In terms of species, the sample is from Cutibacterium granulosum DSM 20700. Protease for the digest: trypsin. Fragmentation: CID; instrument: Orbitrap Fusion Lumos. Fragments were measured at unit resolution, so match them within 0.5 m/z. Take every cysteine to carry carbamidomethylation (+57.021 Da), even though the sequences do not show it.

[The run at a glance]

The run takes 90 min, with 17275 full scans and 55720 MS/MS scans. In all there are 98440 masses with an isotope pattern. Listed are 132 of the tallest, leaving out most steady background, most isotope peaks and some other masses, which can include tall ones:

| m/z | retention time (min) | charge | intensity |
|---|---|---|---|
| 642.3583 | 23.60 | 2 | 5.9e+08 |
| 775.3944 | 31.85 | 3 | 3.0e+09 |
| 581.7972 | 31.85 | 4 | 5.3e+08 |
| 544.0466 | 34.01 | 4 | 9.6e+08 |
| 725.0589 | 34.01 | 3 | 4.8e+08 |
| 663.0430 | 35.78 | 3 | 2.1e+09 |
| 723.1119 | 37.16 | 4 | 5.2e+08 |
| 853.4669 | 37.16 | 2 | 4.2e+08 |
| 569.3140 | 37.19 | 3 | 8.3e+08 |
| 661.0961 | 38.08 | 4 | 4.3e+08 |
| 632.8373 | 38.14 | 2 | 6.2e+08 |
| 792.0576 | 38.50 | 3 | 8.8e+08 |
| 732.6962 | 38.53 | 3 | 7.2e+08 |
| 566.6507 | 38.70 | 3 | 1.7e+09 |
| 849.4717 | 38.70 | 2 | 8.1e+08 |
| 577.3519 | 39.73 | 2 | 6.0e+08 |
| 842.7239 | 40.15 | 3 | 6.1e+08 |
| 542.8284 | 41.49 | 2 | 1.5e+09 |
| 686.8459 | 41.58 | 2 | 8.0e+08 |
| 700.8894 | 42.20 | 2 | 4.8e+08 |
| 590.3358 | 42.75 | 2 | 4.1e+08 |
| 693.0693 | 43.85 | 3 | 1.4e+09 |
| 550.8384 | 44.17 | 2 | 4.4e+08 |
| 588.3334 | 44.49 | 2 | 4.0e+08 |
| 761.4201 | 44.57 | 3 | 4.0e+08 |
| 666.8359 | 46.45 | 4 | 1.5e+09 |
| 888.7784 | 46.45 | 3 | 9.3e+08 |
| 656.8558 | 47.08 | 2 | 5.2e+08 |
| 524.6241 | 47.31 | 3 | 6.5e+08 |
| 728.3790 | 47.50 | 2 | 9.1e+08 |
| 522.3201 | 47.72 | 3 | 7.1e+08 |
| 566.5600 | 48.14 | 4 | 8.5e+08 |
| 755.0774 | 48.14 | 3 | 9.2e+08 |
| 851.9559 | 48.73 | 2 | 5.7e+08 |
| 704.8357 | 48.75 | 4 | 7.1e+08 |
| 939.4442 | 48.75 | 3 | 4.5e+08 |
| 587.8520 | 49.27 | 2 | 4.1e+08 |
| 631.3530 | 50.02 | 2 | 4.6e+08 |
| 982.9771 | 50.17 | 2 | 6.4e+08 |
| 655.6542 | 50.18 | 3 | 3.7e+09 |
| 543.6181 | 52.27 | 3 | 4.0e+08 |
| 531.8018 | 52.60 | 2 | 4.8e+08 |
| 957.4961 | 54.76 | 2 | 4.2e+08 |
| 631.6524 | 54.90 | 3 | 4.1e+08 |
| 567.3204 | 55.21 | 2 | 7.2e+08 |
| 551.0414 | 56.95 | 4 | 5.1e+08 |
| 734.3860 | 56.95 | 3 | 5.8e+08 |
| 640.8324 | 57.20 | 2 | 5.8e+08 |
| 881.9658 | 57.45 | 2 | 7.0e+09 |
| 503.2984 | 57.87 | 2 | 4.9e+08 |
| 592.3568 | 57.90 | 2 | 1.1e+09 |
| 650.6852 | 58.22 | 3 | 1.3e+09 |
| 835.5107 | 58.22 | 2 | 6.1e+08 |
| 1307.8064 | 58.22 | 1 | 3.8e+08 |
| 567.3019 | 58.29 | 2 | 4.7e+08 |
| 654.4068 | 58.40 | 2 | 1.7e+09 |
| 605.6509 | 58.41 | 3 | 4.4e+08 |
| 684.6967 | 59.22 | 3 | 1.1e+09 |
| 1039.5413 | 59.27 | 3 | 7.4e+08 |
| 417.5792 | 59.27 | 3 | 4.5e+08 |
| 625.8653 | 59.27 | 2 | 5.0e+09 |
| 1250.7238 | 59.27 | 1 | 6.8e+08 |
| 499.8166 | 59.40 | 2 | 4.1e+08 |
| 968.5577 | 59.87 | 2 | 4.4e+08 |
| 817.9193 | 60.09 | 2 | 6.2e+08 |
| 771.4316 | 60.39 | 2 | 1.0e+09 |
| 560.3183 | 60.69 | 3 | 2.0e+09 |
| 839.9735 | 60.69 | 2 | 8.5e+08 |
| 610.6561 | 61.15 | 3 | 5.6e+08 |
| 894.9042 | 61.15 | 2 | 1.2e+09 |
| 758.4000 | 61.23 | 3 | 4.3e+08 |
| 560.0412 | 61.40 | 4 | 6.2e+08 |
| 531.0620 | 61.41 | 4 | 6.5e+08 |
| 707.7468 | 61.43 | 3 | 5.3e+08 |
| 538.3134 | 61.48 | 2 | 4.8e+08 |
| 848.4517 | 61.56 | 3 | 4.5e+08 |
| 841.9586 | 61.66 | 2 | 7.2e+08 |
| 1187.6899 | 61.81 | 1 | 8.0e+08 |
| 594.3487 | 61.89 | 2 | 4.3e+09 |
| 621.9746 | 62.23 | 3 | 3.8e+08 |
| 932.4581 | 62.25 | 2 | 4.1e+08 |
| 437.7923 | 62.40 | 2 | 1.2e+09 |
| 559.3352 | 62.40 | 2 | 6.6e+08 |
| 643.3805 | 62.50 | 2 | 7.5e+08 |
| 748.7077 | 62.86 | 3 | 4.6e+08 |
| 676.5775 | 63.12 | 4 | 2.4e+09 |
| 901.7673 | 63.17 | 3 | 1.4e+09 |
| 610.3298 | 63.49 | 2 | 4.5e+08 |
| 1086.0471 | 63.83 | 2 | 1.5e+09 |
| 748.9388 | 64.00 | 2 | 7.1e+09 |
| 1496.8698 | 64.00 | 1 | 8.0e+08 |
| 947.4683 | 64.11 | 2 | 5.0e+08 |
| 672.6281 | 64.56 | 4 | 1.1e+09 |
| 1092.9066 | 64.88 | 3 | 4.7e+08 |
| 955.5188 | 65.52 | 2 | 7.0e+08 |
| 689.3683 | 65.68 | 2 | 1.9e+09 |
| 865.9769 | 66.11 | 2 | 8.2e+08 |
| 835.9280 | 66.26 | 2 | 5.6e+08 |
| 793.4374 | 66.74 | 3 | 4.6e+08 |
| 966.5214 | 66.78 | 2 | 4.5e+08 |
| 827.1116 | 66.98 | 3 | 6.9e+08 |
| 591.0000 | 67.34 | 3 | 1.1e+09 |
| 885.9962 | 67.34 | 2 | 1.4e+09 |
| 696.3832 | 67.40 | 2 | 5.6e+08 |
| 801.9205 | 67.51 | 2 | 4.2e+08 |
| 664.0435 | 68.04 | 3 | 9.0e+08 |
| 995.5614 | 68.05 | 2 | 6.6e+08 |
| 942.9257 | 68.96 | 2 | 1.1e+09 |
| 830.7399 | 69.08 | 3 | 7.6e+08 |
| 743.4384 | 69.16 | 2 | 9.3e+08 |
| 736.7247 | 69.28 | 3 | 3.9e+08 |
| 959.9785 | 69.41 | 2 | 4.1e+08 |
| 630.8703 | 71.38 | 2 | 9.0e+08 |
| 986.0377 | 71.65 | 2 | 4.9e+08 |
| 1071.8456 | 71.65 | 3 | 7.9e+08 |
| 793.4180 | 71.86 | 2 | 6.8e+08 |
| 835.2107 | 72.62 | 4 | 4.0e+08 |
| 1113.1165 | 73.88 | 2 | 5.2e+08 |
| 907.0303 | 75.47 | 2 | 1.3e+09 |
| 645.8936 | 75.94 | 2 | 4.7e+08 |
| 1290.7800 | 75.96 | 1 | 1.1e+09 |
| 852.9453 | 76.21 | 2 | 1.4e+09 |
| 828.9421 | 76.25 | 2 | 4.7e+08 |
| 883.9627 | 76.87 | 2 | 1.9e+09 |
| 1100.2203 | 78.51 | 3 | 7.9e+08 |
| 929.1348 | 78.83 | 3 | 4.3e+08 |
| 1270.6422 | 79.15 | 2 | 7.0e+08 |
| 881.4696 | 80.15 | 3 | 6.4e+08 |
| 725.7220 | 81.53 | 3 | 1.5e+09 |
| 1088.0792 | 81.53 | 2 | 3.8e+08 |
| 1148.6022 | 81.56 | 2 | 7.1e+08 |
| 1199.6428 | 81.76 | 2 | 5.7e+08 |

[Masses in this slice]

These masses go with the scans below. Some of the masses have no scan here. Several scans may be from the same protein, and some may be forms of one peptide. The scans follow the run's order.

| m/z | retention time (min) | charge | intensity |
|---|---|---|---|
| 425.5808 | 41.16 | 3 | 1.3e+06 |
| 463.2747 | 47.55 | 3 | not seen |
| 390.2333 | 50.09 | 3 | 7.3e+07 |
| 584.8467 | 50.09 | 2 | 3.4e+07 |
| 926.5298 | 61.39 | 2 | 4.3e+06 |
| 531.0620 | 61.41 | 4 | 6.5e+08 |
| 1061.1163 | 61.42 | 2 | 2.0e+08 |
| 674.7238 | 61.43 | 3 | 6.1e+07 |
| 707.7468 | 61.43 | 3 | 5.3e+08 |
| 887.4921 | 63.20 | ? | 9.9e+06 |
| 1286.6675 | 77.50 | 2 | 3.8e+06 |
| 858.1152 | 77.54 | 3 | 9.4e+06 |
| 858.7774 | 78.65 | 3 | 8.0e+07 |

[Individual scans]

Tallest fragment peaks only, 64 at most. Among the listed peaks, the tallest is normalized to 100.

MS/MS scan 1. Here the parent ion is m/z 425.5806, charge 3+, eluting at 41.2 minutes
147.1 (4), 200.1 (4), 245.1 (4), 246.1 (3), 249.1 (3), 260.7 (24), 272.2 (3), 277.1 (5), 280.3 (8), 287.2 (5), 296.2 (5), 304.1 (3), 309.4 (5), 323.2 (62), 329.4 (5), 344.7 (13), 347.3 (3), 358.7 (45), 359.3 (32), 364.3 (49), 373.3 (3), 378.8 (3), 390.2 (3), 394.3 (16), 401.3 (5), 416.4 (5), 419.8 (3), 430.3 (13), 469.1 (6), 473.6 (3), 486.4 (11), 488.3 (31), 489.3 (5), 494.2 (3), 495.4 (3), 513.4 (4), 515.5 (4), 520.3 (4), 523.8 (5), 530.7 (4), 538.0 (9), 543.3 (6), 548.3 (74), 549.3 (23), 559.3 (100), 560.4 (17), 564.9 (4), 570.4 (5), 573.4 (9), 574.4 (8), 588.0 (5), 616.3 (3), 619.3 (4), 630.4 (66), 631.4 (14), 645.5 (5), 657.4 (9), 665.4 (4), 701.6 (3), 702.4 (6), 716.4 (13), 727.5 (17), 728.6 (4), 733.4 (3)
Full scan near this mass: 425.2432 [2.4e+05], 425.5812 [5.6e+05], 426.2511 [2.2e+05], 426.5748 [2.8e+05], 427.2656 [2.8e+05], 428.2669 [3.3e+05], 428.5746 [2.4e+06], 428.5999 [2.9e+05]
Shortlist:
1. FRPFPAAEIVK - 99%
Fragment assignments: 147.1: y1+, 359.3: y3+, 488.3: y4+, 559.3: y5+, 280.3: y5++, 630.4: y6+, 727.5: y7+, 364.3: y7++, 486.4: y9++, 304.1: b2+, 401.3: b3+, 548.3: b4+, 323.2: b5++, 716.4: b6+, 358.7: b6++, 394.3: b7++, 287.2: b2-NH3+, 373.3: a3+, 489.3: y4+ isotope, 549.3: b4+ isotope, 560.4: y5+ isotope, 631.4: y6+ isotope, 728.6: y7+ isotope

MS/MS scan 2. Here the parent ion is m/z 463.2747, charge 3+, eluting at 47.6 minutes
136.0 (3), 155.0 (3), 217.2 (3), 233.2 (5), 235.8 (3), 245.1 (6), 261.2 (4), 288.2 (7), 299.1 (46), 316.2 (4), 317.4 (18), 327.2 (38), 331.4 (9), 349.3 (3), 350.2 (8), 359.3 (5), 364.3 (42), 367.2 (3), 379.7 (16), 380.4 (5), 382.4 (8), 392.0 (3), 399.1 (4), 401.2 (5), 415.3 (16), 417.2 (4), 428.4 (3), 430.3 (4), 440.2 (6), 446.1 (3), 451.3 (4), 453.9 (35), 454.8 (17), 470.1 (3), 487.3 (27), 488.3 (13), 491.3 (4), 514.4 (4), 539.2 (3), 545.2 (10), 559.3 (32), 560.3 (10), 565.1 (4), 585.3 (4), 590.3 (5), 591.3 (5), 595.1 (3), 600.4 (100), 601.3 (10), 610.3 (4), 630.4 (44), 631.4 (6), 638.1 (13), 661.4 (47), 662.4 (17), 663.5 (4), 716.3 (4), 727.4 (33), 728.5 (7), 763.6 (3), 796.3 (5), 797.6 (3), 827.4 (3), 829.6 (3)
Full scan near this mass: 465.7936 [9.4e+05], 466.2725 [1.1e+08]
Relative to scan 1, this peptide measures about 113.08 Da heavier. The peaks in common include scan 1's y3+, y4+, y5+, y6+, y7+ and y7++. Shifted by that mass, divided by the ion's charge: scan 1's b2+ to 417.2 (b3+ here), b3+ to 514.4 (b4+ here), b4+ to 661.4 (b5+ here), b5++ to 379.7 (b6++ here), b6+ to 829.6 (b7+ here).
Shortlist:
1. LFRPFPAAEIVK - 99%
Fragment assignments: 359.3: y3+, 488.3: y4+, 559.3: y5+, 630.4: y6+, 727.4: y7+, 364.3: y7++, 638.1: y11++, 261.2: b2+, 417.2: b3+, 514.4: b4+, 661.4: b5+, 331.4: b5++, 379.7: b6++, 829.6: b7+, 415.3: b7++, 233.2: a2+, 560.3: y5+ isotope, 631.4: y6+ isotope, 662.4: b5+ isotope, 728.5: y7+ isotope

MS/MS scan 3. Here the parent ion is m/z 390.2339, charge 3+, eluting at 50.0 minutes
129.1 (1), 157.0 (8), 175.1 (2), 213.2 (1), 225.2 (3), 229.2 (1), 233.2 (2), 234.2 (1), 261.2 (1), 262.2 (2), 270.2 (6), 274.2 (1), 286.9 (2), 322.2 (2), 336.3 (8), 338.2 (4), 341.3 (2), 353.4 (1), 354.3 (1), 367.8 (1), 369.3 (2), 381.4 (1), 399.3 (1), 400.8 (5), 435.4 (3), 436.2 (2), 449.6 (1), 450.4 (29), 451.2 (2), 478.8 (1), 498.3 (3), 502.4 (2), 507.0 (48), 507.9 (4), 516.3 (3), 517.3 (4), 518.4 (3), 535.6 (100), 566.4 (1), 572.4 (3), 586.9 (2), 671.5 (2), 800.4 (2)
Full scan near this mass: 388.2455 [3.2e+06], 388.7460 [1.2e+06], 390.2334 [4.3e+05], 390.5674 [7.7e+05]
Shortlist:
1. VGLVEVHLFR - 99%
Fragment assignments: 322.2: y2+, 435.4: y3+, 572.4: y4+, 336.3: y5++, 800.4: y6+, 400.8: y6++, 450.4: y7++, 507.0: y8++, 338.2: y8+++, 535.6: y9++, 157.0: b2+, 270.2: b3+, 498.3: b5+, 341.3: a4+

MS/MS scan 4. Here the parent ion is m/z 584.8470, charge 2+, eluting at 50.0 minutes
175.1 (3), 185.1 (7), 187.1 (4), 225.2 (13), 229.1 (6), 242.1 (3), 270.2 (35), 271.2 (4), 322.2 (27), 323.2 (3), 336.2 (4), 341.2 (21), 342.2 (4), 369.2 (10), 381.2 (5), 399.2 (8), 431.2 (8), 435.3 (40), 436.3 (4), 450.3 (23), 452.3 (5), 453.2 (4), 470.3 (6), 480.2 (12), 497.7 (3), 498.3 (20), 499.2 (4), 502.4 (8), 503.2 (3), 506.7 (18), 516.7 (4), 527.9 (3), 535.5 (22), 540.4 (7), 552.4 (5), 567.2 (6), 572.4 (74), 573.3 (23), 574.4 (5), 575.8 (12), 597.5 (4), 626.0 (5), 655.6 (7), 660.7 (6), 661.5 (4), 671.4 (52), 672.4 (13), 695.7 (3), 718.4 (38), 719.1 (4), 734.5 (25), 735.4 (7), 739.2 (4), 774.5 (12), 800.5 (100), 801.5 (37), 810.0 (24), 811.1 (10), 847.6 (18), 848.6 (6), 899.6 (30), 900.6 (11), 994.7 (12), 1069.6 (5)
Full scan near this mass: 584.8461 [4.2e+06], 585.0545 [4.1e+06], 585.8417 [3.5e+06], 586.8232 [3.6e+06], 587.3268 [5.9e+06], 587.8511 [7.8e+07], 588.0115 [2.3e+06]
The same neutral mass as scan 3, in a different charge state and at about the same time. The peaks in common include scan 3's b5+, y2+, y3+, y4+, y6+, y7++, y8++ and y9++.
Shortlist:
1. VGLVEVHLFR - 99%
Fragment assignments: 175.1: y1+, 322.2: y2+, 435.3: y3+, 572.4: y4+, 671.4: y5+, 800.5: y6+, 899.6: y7+, 450.3: y7++, 506.7: y8++, 1069.6: y9+, 535.5: y9++, 270.2: b3+, 369.2: b4+, 498.3: b5+, 597.5: b6+, 734.5: b7+, 847.6: b8+, 341.2: a4+, 994.7: b9+ or y8-H2O+, 575.8: p-H2O++, 436.3: y3+ isotope, 499.2: b5+ isotope, 573.3: y4+ isotope, 672.4: y5+ isotope, 735.4: b7+ isotope, 801.5: y6+ isotope, 848.6: b8+ isotope, 900.6: y7+ isotope

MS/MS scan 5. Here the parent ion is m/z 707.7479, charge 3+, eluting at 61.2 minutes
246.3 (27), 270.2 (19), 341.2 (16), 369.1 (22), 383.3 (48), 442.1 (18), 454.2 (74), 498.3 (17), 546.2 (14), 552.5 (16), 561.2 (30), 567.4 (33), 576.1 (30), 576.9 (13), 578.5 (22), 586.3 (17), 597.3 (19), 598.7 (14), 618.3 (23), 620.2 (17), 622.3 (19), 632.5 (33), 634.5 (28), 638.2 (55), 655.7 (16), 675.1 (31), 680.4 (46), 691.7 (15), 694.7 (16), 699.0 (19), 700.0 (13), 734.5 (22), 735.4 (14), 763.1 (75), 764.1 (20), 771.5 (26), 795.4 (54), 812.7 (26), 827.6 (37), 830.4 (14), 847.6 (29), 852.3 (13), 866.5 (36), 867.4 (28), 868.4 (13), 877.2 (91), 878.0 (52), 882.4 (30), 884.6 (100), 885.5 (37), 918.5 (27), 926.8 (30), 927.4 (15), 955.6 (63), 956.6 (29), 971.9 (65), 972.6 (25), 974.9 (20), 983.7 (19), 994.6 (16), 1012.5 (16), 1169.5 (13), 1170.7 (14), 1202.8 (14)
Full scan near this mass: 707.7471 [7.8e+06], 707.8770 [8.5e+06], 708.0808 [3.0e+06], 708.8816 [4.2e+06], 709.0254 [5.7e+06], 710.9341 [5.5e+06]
Relative to scan 3, the neutral mass is about 952.54 Da heavier. The peaks in common include that scan's b3+. Moved by the same mass, divided by the ion's charge: that scan's y5++ to 812.7 (y14++ here), y6++ to 877.2 (y15++ here), y7++ to 926.8 (y16++ here).
Shortlist:
1. VGLVEVHLFRPFPAAEIVK - 99%
Fragment assignments: 246.3: y2+, 638.2: y11++, 694.7: y12++, 763.1: y13++, 812.7: y14++, 877.2: y15++, 926.8: y16++, 618.3: y16+++, 675.1: y18+++, 270.2: b3+, 369.1: b4+, 597.3: b6+, 734.5: b7+, 847.6: b8+, 994.6: b9+, 576.1: b10++, 882.4: b16++, 341.2: y3-H2O+ or a4+

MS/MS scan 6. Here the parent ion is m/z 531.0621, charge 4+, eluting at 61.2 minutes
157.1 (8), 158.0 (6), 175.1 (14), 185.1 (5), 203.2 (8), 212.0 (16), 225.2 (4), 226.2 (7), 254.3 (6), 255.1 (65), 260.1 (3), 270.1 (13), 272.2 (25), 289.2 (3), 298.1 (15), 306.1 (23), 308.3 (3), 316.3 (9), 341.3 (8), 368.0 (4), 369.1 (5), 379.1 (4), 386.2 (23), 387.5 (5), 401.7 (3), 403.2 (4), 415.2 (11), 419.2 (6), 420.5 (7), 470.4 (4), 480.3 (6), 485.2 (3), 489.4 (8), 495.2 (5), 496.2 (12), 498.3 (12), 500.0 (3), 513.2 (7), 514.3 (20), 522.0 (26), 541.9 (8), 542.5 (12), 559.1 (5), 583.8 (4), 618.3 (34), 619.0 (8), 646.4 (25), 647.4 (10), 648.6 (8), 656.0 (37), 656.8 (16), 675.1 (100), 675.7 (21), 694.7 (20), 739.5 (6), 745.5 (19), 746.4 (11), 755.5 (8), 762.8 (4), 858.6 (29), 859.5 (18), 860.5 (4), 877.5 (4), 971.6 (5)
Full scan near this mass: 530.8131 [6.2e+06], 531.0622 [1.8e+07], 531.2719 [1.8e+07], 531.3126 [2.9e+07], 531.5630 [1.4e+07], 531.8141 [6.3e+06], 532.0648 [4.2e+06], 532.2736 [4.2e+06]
Same neutral mass as scan 5, in a different charge state and at about the same time. Shared peaks include scan 5's b3+, b4+, y12++, y16+++ and y18+++.
Shortlist:
1. VGLVEVHLFRPFPAAEIVK - 99%
Fragment assignments: 971.6: y9+, 694.7: y12++, 618.3: y16+++, 656.0: y17+++, 675.1: y18+++, 157.1: b2+, 270.1: b3+, 369.1: b4+, 522.0: b14+++, 480.3: b5-H2O+, 341.3: y3-H2O+ or a4+

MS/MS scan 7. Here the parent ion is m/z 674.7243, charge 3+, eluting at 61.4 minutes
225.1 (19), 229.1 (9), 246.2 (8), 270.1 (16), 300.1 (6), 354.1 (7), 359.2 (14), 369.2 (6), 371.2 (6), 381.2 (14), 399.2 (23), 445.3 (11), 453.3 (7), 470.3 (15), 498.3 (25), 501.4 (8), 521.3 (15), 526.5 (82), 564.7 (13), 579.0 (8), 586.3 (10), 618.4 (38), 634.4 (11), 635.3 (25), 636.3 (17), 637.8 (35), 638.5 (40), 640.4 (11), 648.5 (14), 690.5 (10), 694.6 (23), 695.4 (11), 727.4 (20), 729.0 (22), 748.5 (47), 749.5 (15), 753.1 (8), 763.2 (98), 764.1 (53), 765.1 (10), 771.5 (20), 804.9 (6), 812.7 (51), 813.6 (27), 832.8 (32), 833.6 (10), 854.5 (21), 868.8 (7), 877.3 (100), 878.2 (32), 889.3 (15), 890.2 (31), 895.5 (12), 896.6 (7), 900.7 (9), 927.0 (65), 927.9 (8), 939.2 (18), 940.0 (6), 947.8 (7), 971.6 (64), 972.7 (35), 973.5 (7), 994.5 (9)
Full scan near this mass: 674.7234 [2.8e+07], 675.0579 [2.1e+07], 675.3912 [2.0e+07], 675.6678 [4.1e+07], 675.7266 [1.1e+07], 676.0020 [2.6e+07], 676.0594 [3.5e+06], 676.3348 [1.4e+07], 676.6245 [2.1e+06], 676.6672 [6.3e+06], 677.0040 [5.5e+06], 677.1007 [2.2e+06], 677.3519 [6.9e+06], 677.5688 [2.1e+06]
Relative to scan 6, this peptide measures about 99.07 Da lighter. The two peak together, so the shorter may have broken off the longer in the ion source. Recurring here: that scan's y9+, y12++ and y16+++. Moved by the same mass: that scan's b4+ to 270.1 (b3+ here).
Shortlist:
1. GLVEVHLFRPFPAAEIVK - 99%
Fragment assignments: 246.2: y2+, 359.2: y3+, 727.4: y7+, 971.6: y9+, 637.8: y11++, 694.6: y12++, 763.2: y13++, 812.7: y14++, 877.3: y15++, 927.0: y16++, 618.4: y16+++, 270.1: b3+, 399.2: b4+, 498.3: b5+, 635.3: b6+, 748.5: b7+, 895.5: b8+, 526.5: b9++, 648.5: b11++, 832.8: b15++, 889.3: b16++, 229.1: y2-NH3+, 381.2: b4-H2O+, 371.2: a4+, 470.3: y4-H2O+ or a5+, 749.5: b7+ isotope, 896.6: b8+ isotope, 972.7: y9+ isotope

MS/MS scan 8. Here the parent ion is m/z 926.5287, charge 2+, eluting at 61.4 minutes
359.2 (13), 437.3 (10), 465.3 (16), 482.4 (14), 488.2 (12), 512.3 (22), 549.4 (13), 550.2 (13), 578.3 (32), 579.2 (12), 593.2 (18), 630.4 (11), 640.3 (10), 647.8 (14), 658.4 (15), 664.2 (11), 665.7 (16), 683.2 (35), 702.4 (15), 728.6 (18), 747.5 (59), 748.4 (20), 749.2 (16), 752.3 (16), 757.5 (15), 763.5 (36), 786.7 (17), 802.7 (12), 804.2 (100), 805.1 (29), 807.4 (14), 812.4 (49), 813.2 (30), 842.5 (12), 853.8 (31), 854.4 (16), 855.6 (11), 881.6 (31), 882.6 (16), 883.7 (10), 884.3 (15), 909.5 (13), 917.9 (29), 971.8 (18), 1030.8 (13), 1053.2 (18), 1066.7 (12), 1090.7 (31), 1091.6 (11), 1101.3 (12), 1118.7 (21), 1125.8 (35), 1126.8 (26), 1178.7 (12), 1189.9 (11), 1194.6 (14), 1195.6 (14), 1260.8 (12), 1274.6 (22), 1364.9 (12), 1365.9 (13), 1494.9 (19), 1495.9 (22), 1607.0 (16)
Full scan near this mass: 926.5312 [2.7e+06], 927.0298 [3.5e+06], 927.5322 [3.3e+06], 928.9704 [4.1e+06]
Against scan 7, the neutral mass is about 170.11 Da lighter. The peaks in common include that scan's y3+, y9+ and y14++. Shifted by that mass, divided by the ion's charge: that scan's b6+ to 465.3 (b4+ here), b7+ to 578.3 (b5+ here), b15++ to 747.5 (b13++ here), b16++ to 804.2 (b14++ here).
Shortlist:
1. VEVHLFRPFPAAEIVK - 99%
Fragment assignments: 359.2: y3+, 488.2: y4+, 630.4: y6+, 971.8: y9+, 812.4: y14++, 465.3: b4+, 578.3: b5+, 881.6: b7+, 1125.8: b9+, 1364.9: b12+, 683.2: b12++, 747.5: b13++, 1607.0: b14+, 804.2: b14++, 853.8: b15++, 437.3: a4+, 917.9: p-H2O++, 579.2: b5+ isotope, 882.6: b7+ isotope, 1126.8: b9+ isotope

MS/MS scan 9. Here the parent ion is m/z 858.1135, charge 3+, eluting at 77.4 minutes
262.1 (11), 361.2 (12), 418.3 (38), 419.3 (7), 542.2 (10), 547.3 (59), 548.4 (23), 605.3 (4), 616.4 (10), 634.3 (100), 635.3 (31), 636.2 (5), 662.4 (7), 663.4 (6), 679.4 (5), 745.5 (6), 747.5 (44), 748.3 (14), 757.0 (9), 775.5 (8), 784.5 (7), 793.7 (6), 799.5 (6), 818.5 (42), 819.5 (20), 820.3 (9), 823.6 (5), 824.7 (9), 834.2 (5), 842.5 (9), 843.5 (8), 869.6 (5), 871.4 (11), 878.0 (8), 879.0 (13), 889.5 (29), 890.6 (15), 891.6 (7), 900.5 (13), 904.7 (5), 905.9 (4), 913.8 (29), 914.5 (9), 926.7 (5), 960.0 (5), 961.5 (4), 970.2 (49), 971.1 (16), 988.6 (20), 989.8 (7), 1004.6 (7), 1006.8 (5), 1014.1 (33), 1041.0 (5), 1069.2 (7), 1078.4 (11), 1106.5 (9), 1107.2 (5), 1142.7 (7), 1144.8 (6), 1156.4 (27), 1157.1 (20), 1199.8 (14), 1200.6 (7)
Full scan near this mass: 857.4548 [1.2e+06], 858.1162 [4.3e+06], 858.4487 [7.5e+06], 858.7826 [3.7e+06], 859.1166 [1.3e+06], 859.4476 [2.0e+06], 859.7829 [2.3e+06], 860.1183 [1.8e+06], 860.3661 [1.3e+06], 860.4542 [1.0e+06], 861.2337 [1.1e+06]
Shortlist:
1. TKEPGSNGEPLFLDVVAALSEGVSR - 99%
Fragment assignments: 262.1: y2+, 361.2: y3+, 418.3: y4+, 547.3: y5+, 634.3: y6+, 747.5: y7+, 818.5: y8+, 889.5: y9+, 988.6: y10+, 824.7: y24+++, 900.5: b9+, 842.5: b16++, 878.0: b17++, 913.8: b18++, 970.2: b19++, 1078.4: b21++, 1106.5: b22++, 1156.4: b23++, 1199.8: b24++, 616.4: y6-H2O+, 904.7: b18-H2O++, 1004.6: b20-H2O++, 1069.2: b21-H2O++, 419.3: y4+ isotope, 548.4: y5+ isotope, 635.3: y6+ isotope, 748.3: y7+ isotope, 819.5: y8+ isotope, 890.6: y9+ isotope, 989.8: y10+ isotope

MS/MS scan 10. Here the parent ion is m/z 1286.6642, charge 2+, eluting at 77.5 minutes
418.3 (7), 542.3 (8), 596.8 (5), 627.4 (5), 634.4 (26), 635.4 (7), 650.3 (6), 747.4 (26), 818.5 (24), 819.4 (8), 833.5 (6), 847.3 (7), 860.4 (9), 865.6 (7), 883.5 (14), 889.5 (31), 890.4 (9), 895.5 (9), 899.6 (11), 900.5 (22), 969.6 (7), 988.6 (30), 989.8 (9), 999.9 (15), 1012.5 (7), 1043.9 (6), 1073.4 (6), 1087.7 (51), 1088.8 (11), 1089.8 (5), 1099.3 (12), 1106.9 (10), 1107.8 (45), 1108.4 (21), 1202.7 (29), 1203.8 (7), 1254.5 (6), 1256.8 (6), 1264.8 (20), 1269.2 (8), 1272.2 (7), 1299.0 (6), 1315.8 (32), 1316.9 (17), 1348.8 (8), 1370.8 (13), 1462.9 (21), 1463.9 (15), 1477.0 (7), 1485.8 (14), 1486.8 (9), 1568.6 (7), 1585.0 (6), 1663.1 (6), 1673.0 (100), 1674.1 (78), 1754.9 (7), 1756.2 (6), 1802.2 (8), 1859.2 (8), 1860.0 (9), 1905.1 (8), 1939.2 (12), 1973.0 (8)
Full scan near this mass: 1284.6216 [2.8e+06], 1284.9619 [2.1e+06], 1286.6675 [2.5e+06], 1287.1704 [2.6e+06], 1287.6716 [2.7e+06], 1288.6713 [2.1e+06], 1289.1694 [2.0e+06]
The same neutral mass as scan 9, in a different charge state and at about the same time. Recurring here: scan 9's b9+, y4+, y6+, y7+, y8+, y9+ and y10+.
Shortlist:
1. TKEPGSNGEPLFLDVVAALSEGVSR - 99%
Fragment assignments: 418.3: y4+, 634.4: y6+, 747.4: y7+, 818.5: y8+, 889.5: y9+, 988.6: y10+, 1087.7: y11+, 1202.7: y12+, 1315.8: y13+, 1462.9: y14+, 1673.0: y16+, 1802.2: y17+, 1859.2: y18+, 1973.0: y19+, 1107.8: y22++, 900.5: b9+, 1370.8: b13+, 1485.8: b14+, 1585.0: b15+, 1754.9: b17+, 1939.2: b19+, 883.5: b9-NH3+, 969.6: a10+, 635.4: y6+ isotope, 819.4: y8+ isotope, 890.4: y9+ isotope, 989.8: y10+ isotope, 1088.8: y11+ isotope, 1203.8: y12+ isotope, 1316.9: y13+ isotope, 1463.9: y14+ isotope, 1486.8: b14+ isotope, 1674.1: y16+ isotope, 1860.0: y18+ isotope

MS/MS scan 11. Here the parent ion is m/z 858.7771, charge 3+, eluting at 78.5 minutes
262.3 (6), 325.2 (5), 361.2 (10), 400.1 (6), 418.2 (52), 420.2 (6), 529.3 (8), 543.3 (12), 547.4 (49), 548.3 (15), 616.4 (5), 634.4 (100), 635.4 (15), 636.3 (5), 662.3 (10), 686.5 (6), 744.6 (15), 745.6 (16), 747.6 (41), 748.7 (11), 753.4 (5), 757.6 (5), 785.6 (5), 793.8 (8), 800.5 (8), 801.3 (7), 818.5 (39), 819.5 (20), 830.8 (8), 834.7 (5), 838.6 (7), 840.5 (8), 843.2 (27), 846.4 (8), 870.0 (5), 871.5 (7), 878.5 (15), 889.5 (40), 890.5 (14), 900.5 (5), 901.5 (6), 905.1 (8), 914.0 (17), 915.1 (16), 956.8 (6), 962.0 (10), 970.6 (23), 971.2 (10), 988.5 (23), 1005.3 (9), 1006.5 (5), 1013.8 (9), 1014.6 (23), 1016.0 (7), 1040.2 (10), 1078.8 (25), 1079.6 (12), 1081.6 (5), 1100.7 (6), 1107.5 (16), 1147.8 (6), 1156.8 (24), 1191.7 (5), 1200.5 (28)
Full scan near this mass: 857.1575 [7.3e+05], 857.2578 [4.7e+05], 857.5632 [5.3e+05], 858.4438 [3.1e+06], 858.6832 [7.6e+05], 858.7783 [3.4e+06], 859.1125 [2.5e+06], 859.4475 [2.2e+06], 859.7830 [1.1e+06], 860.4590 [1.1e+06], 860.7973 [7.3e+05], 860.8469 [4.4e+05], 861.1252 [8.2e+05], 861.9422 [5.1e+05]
Shortlist:
1. TKEPGSN[+0.9840]GEPLFLDVVAALSEGVSR via the M+1 peak - 90%
Fragment assignments: 262.3: y2+, 361.2: y3+, 418.2: y4+, 547.4: y5+, 634.4: y6+, 747.6: y7+, 818.5: y8+, 889.5: y9+, 988.5: y10+, 901.5: b9+, 686.5: b13++, 843.2: b16++, 878.5: b17++, 914.0: b18++, 1078.8: b21++, 1107.5: b22++, 1156.8: b23++, 1200.5: b24++, 529.3: y5-H2O+, 616.4: y6-H2O+, 800.5: y8-H2O+, 871.5: y9-H2O+, 905.1: b18-H2O++, 1005.3: b20-H2O++, 1147.8: b23-H2O++, 548.3: y5+ isotope, 635.4: y6+ isotope, 748.7: y7+ isotope, 819.5: y8+ isotope, 890.5: y9+ isotope

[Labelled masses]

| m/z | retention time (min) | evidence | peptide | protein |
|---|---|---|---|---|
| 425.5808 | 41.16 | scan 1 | FRPFPAAEIVK | Pyruvate-flavodoxin oxidoreductase (A0A9X5R0A4) |
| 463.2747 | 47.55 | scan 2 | LFRPFPAAEIVK | Pyruvate-flavodoxin oxidoreductase (A0A9X5R0A4) |
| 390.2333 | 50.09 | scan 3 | VGLVEVHLFR | Pyruvate-flavodoxin oxidoreductase (A0A9X5R0A4) |
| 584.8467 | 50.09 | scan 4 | VGLVEVHLFR | Pyruvate-flavodoxin oxidoreductase (A0A9X5R0A4) |
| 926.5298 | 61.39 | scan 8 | VEVHLFRPFPAAEIVK | Pyruvate-flavodoxin oxidoreductase (A0A9X5R0A4) |
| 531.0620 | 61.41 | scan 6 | VGLVEVHLFRPFPAAEIVK | Pyruvate-flavodoxin oxidoreductase (A0A9X5R0A4) |
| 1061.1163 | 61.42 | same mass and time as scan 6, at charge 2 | VGLVEVHLFRPFPAAEIVK | Pyruvate-flavodoxin oxidoreductase (A0A9X5R0A4) |
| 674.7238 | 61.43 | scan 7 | GLVEVHLFRPFPAAEIVK | Pyruvate-flavodoxin oxidoreductase (A0A9X5R0A4) |
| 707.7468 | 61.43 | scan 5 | VGLVEVHLFRPFPAAEIVK | Pyruvate-flavodoxin oxidoreductase (A0A9X5R0A4) |
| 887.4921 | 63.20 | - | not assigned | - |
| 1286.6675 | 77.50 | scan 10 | TKEPGSNGEPLFLDVVAALSEGVSR | Pyruvate-flavodoxin oxidoreductase (A0A9X5R0A4) |
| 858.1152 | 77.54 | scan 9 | TKEPGSNGEPLFLDVVAALSEGVSR | Pyruvate-flavodoxin oxidoreductase (A0A9X5R0A4) |
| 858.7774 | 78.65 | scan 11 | TKEPGSN[+0.9840]GEPLFLDVVAALSEGVSR via the M+1 peak | Pyruvate-flavodoxin oxidoreductase (A0A9X5R0A4) |

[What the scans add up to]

- Scans 1, 2, 3, 4, 5, 6, 7, 8, 9, 10 and 11: 7 peptides of Pyruvate-flavodoxin oxidoreductase (L860_08700, A0A9X5R0A4). These scans cover residues 297-315 and 330-354 of its 1199 residues.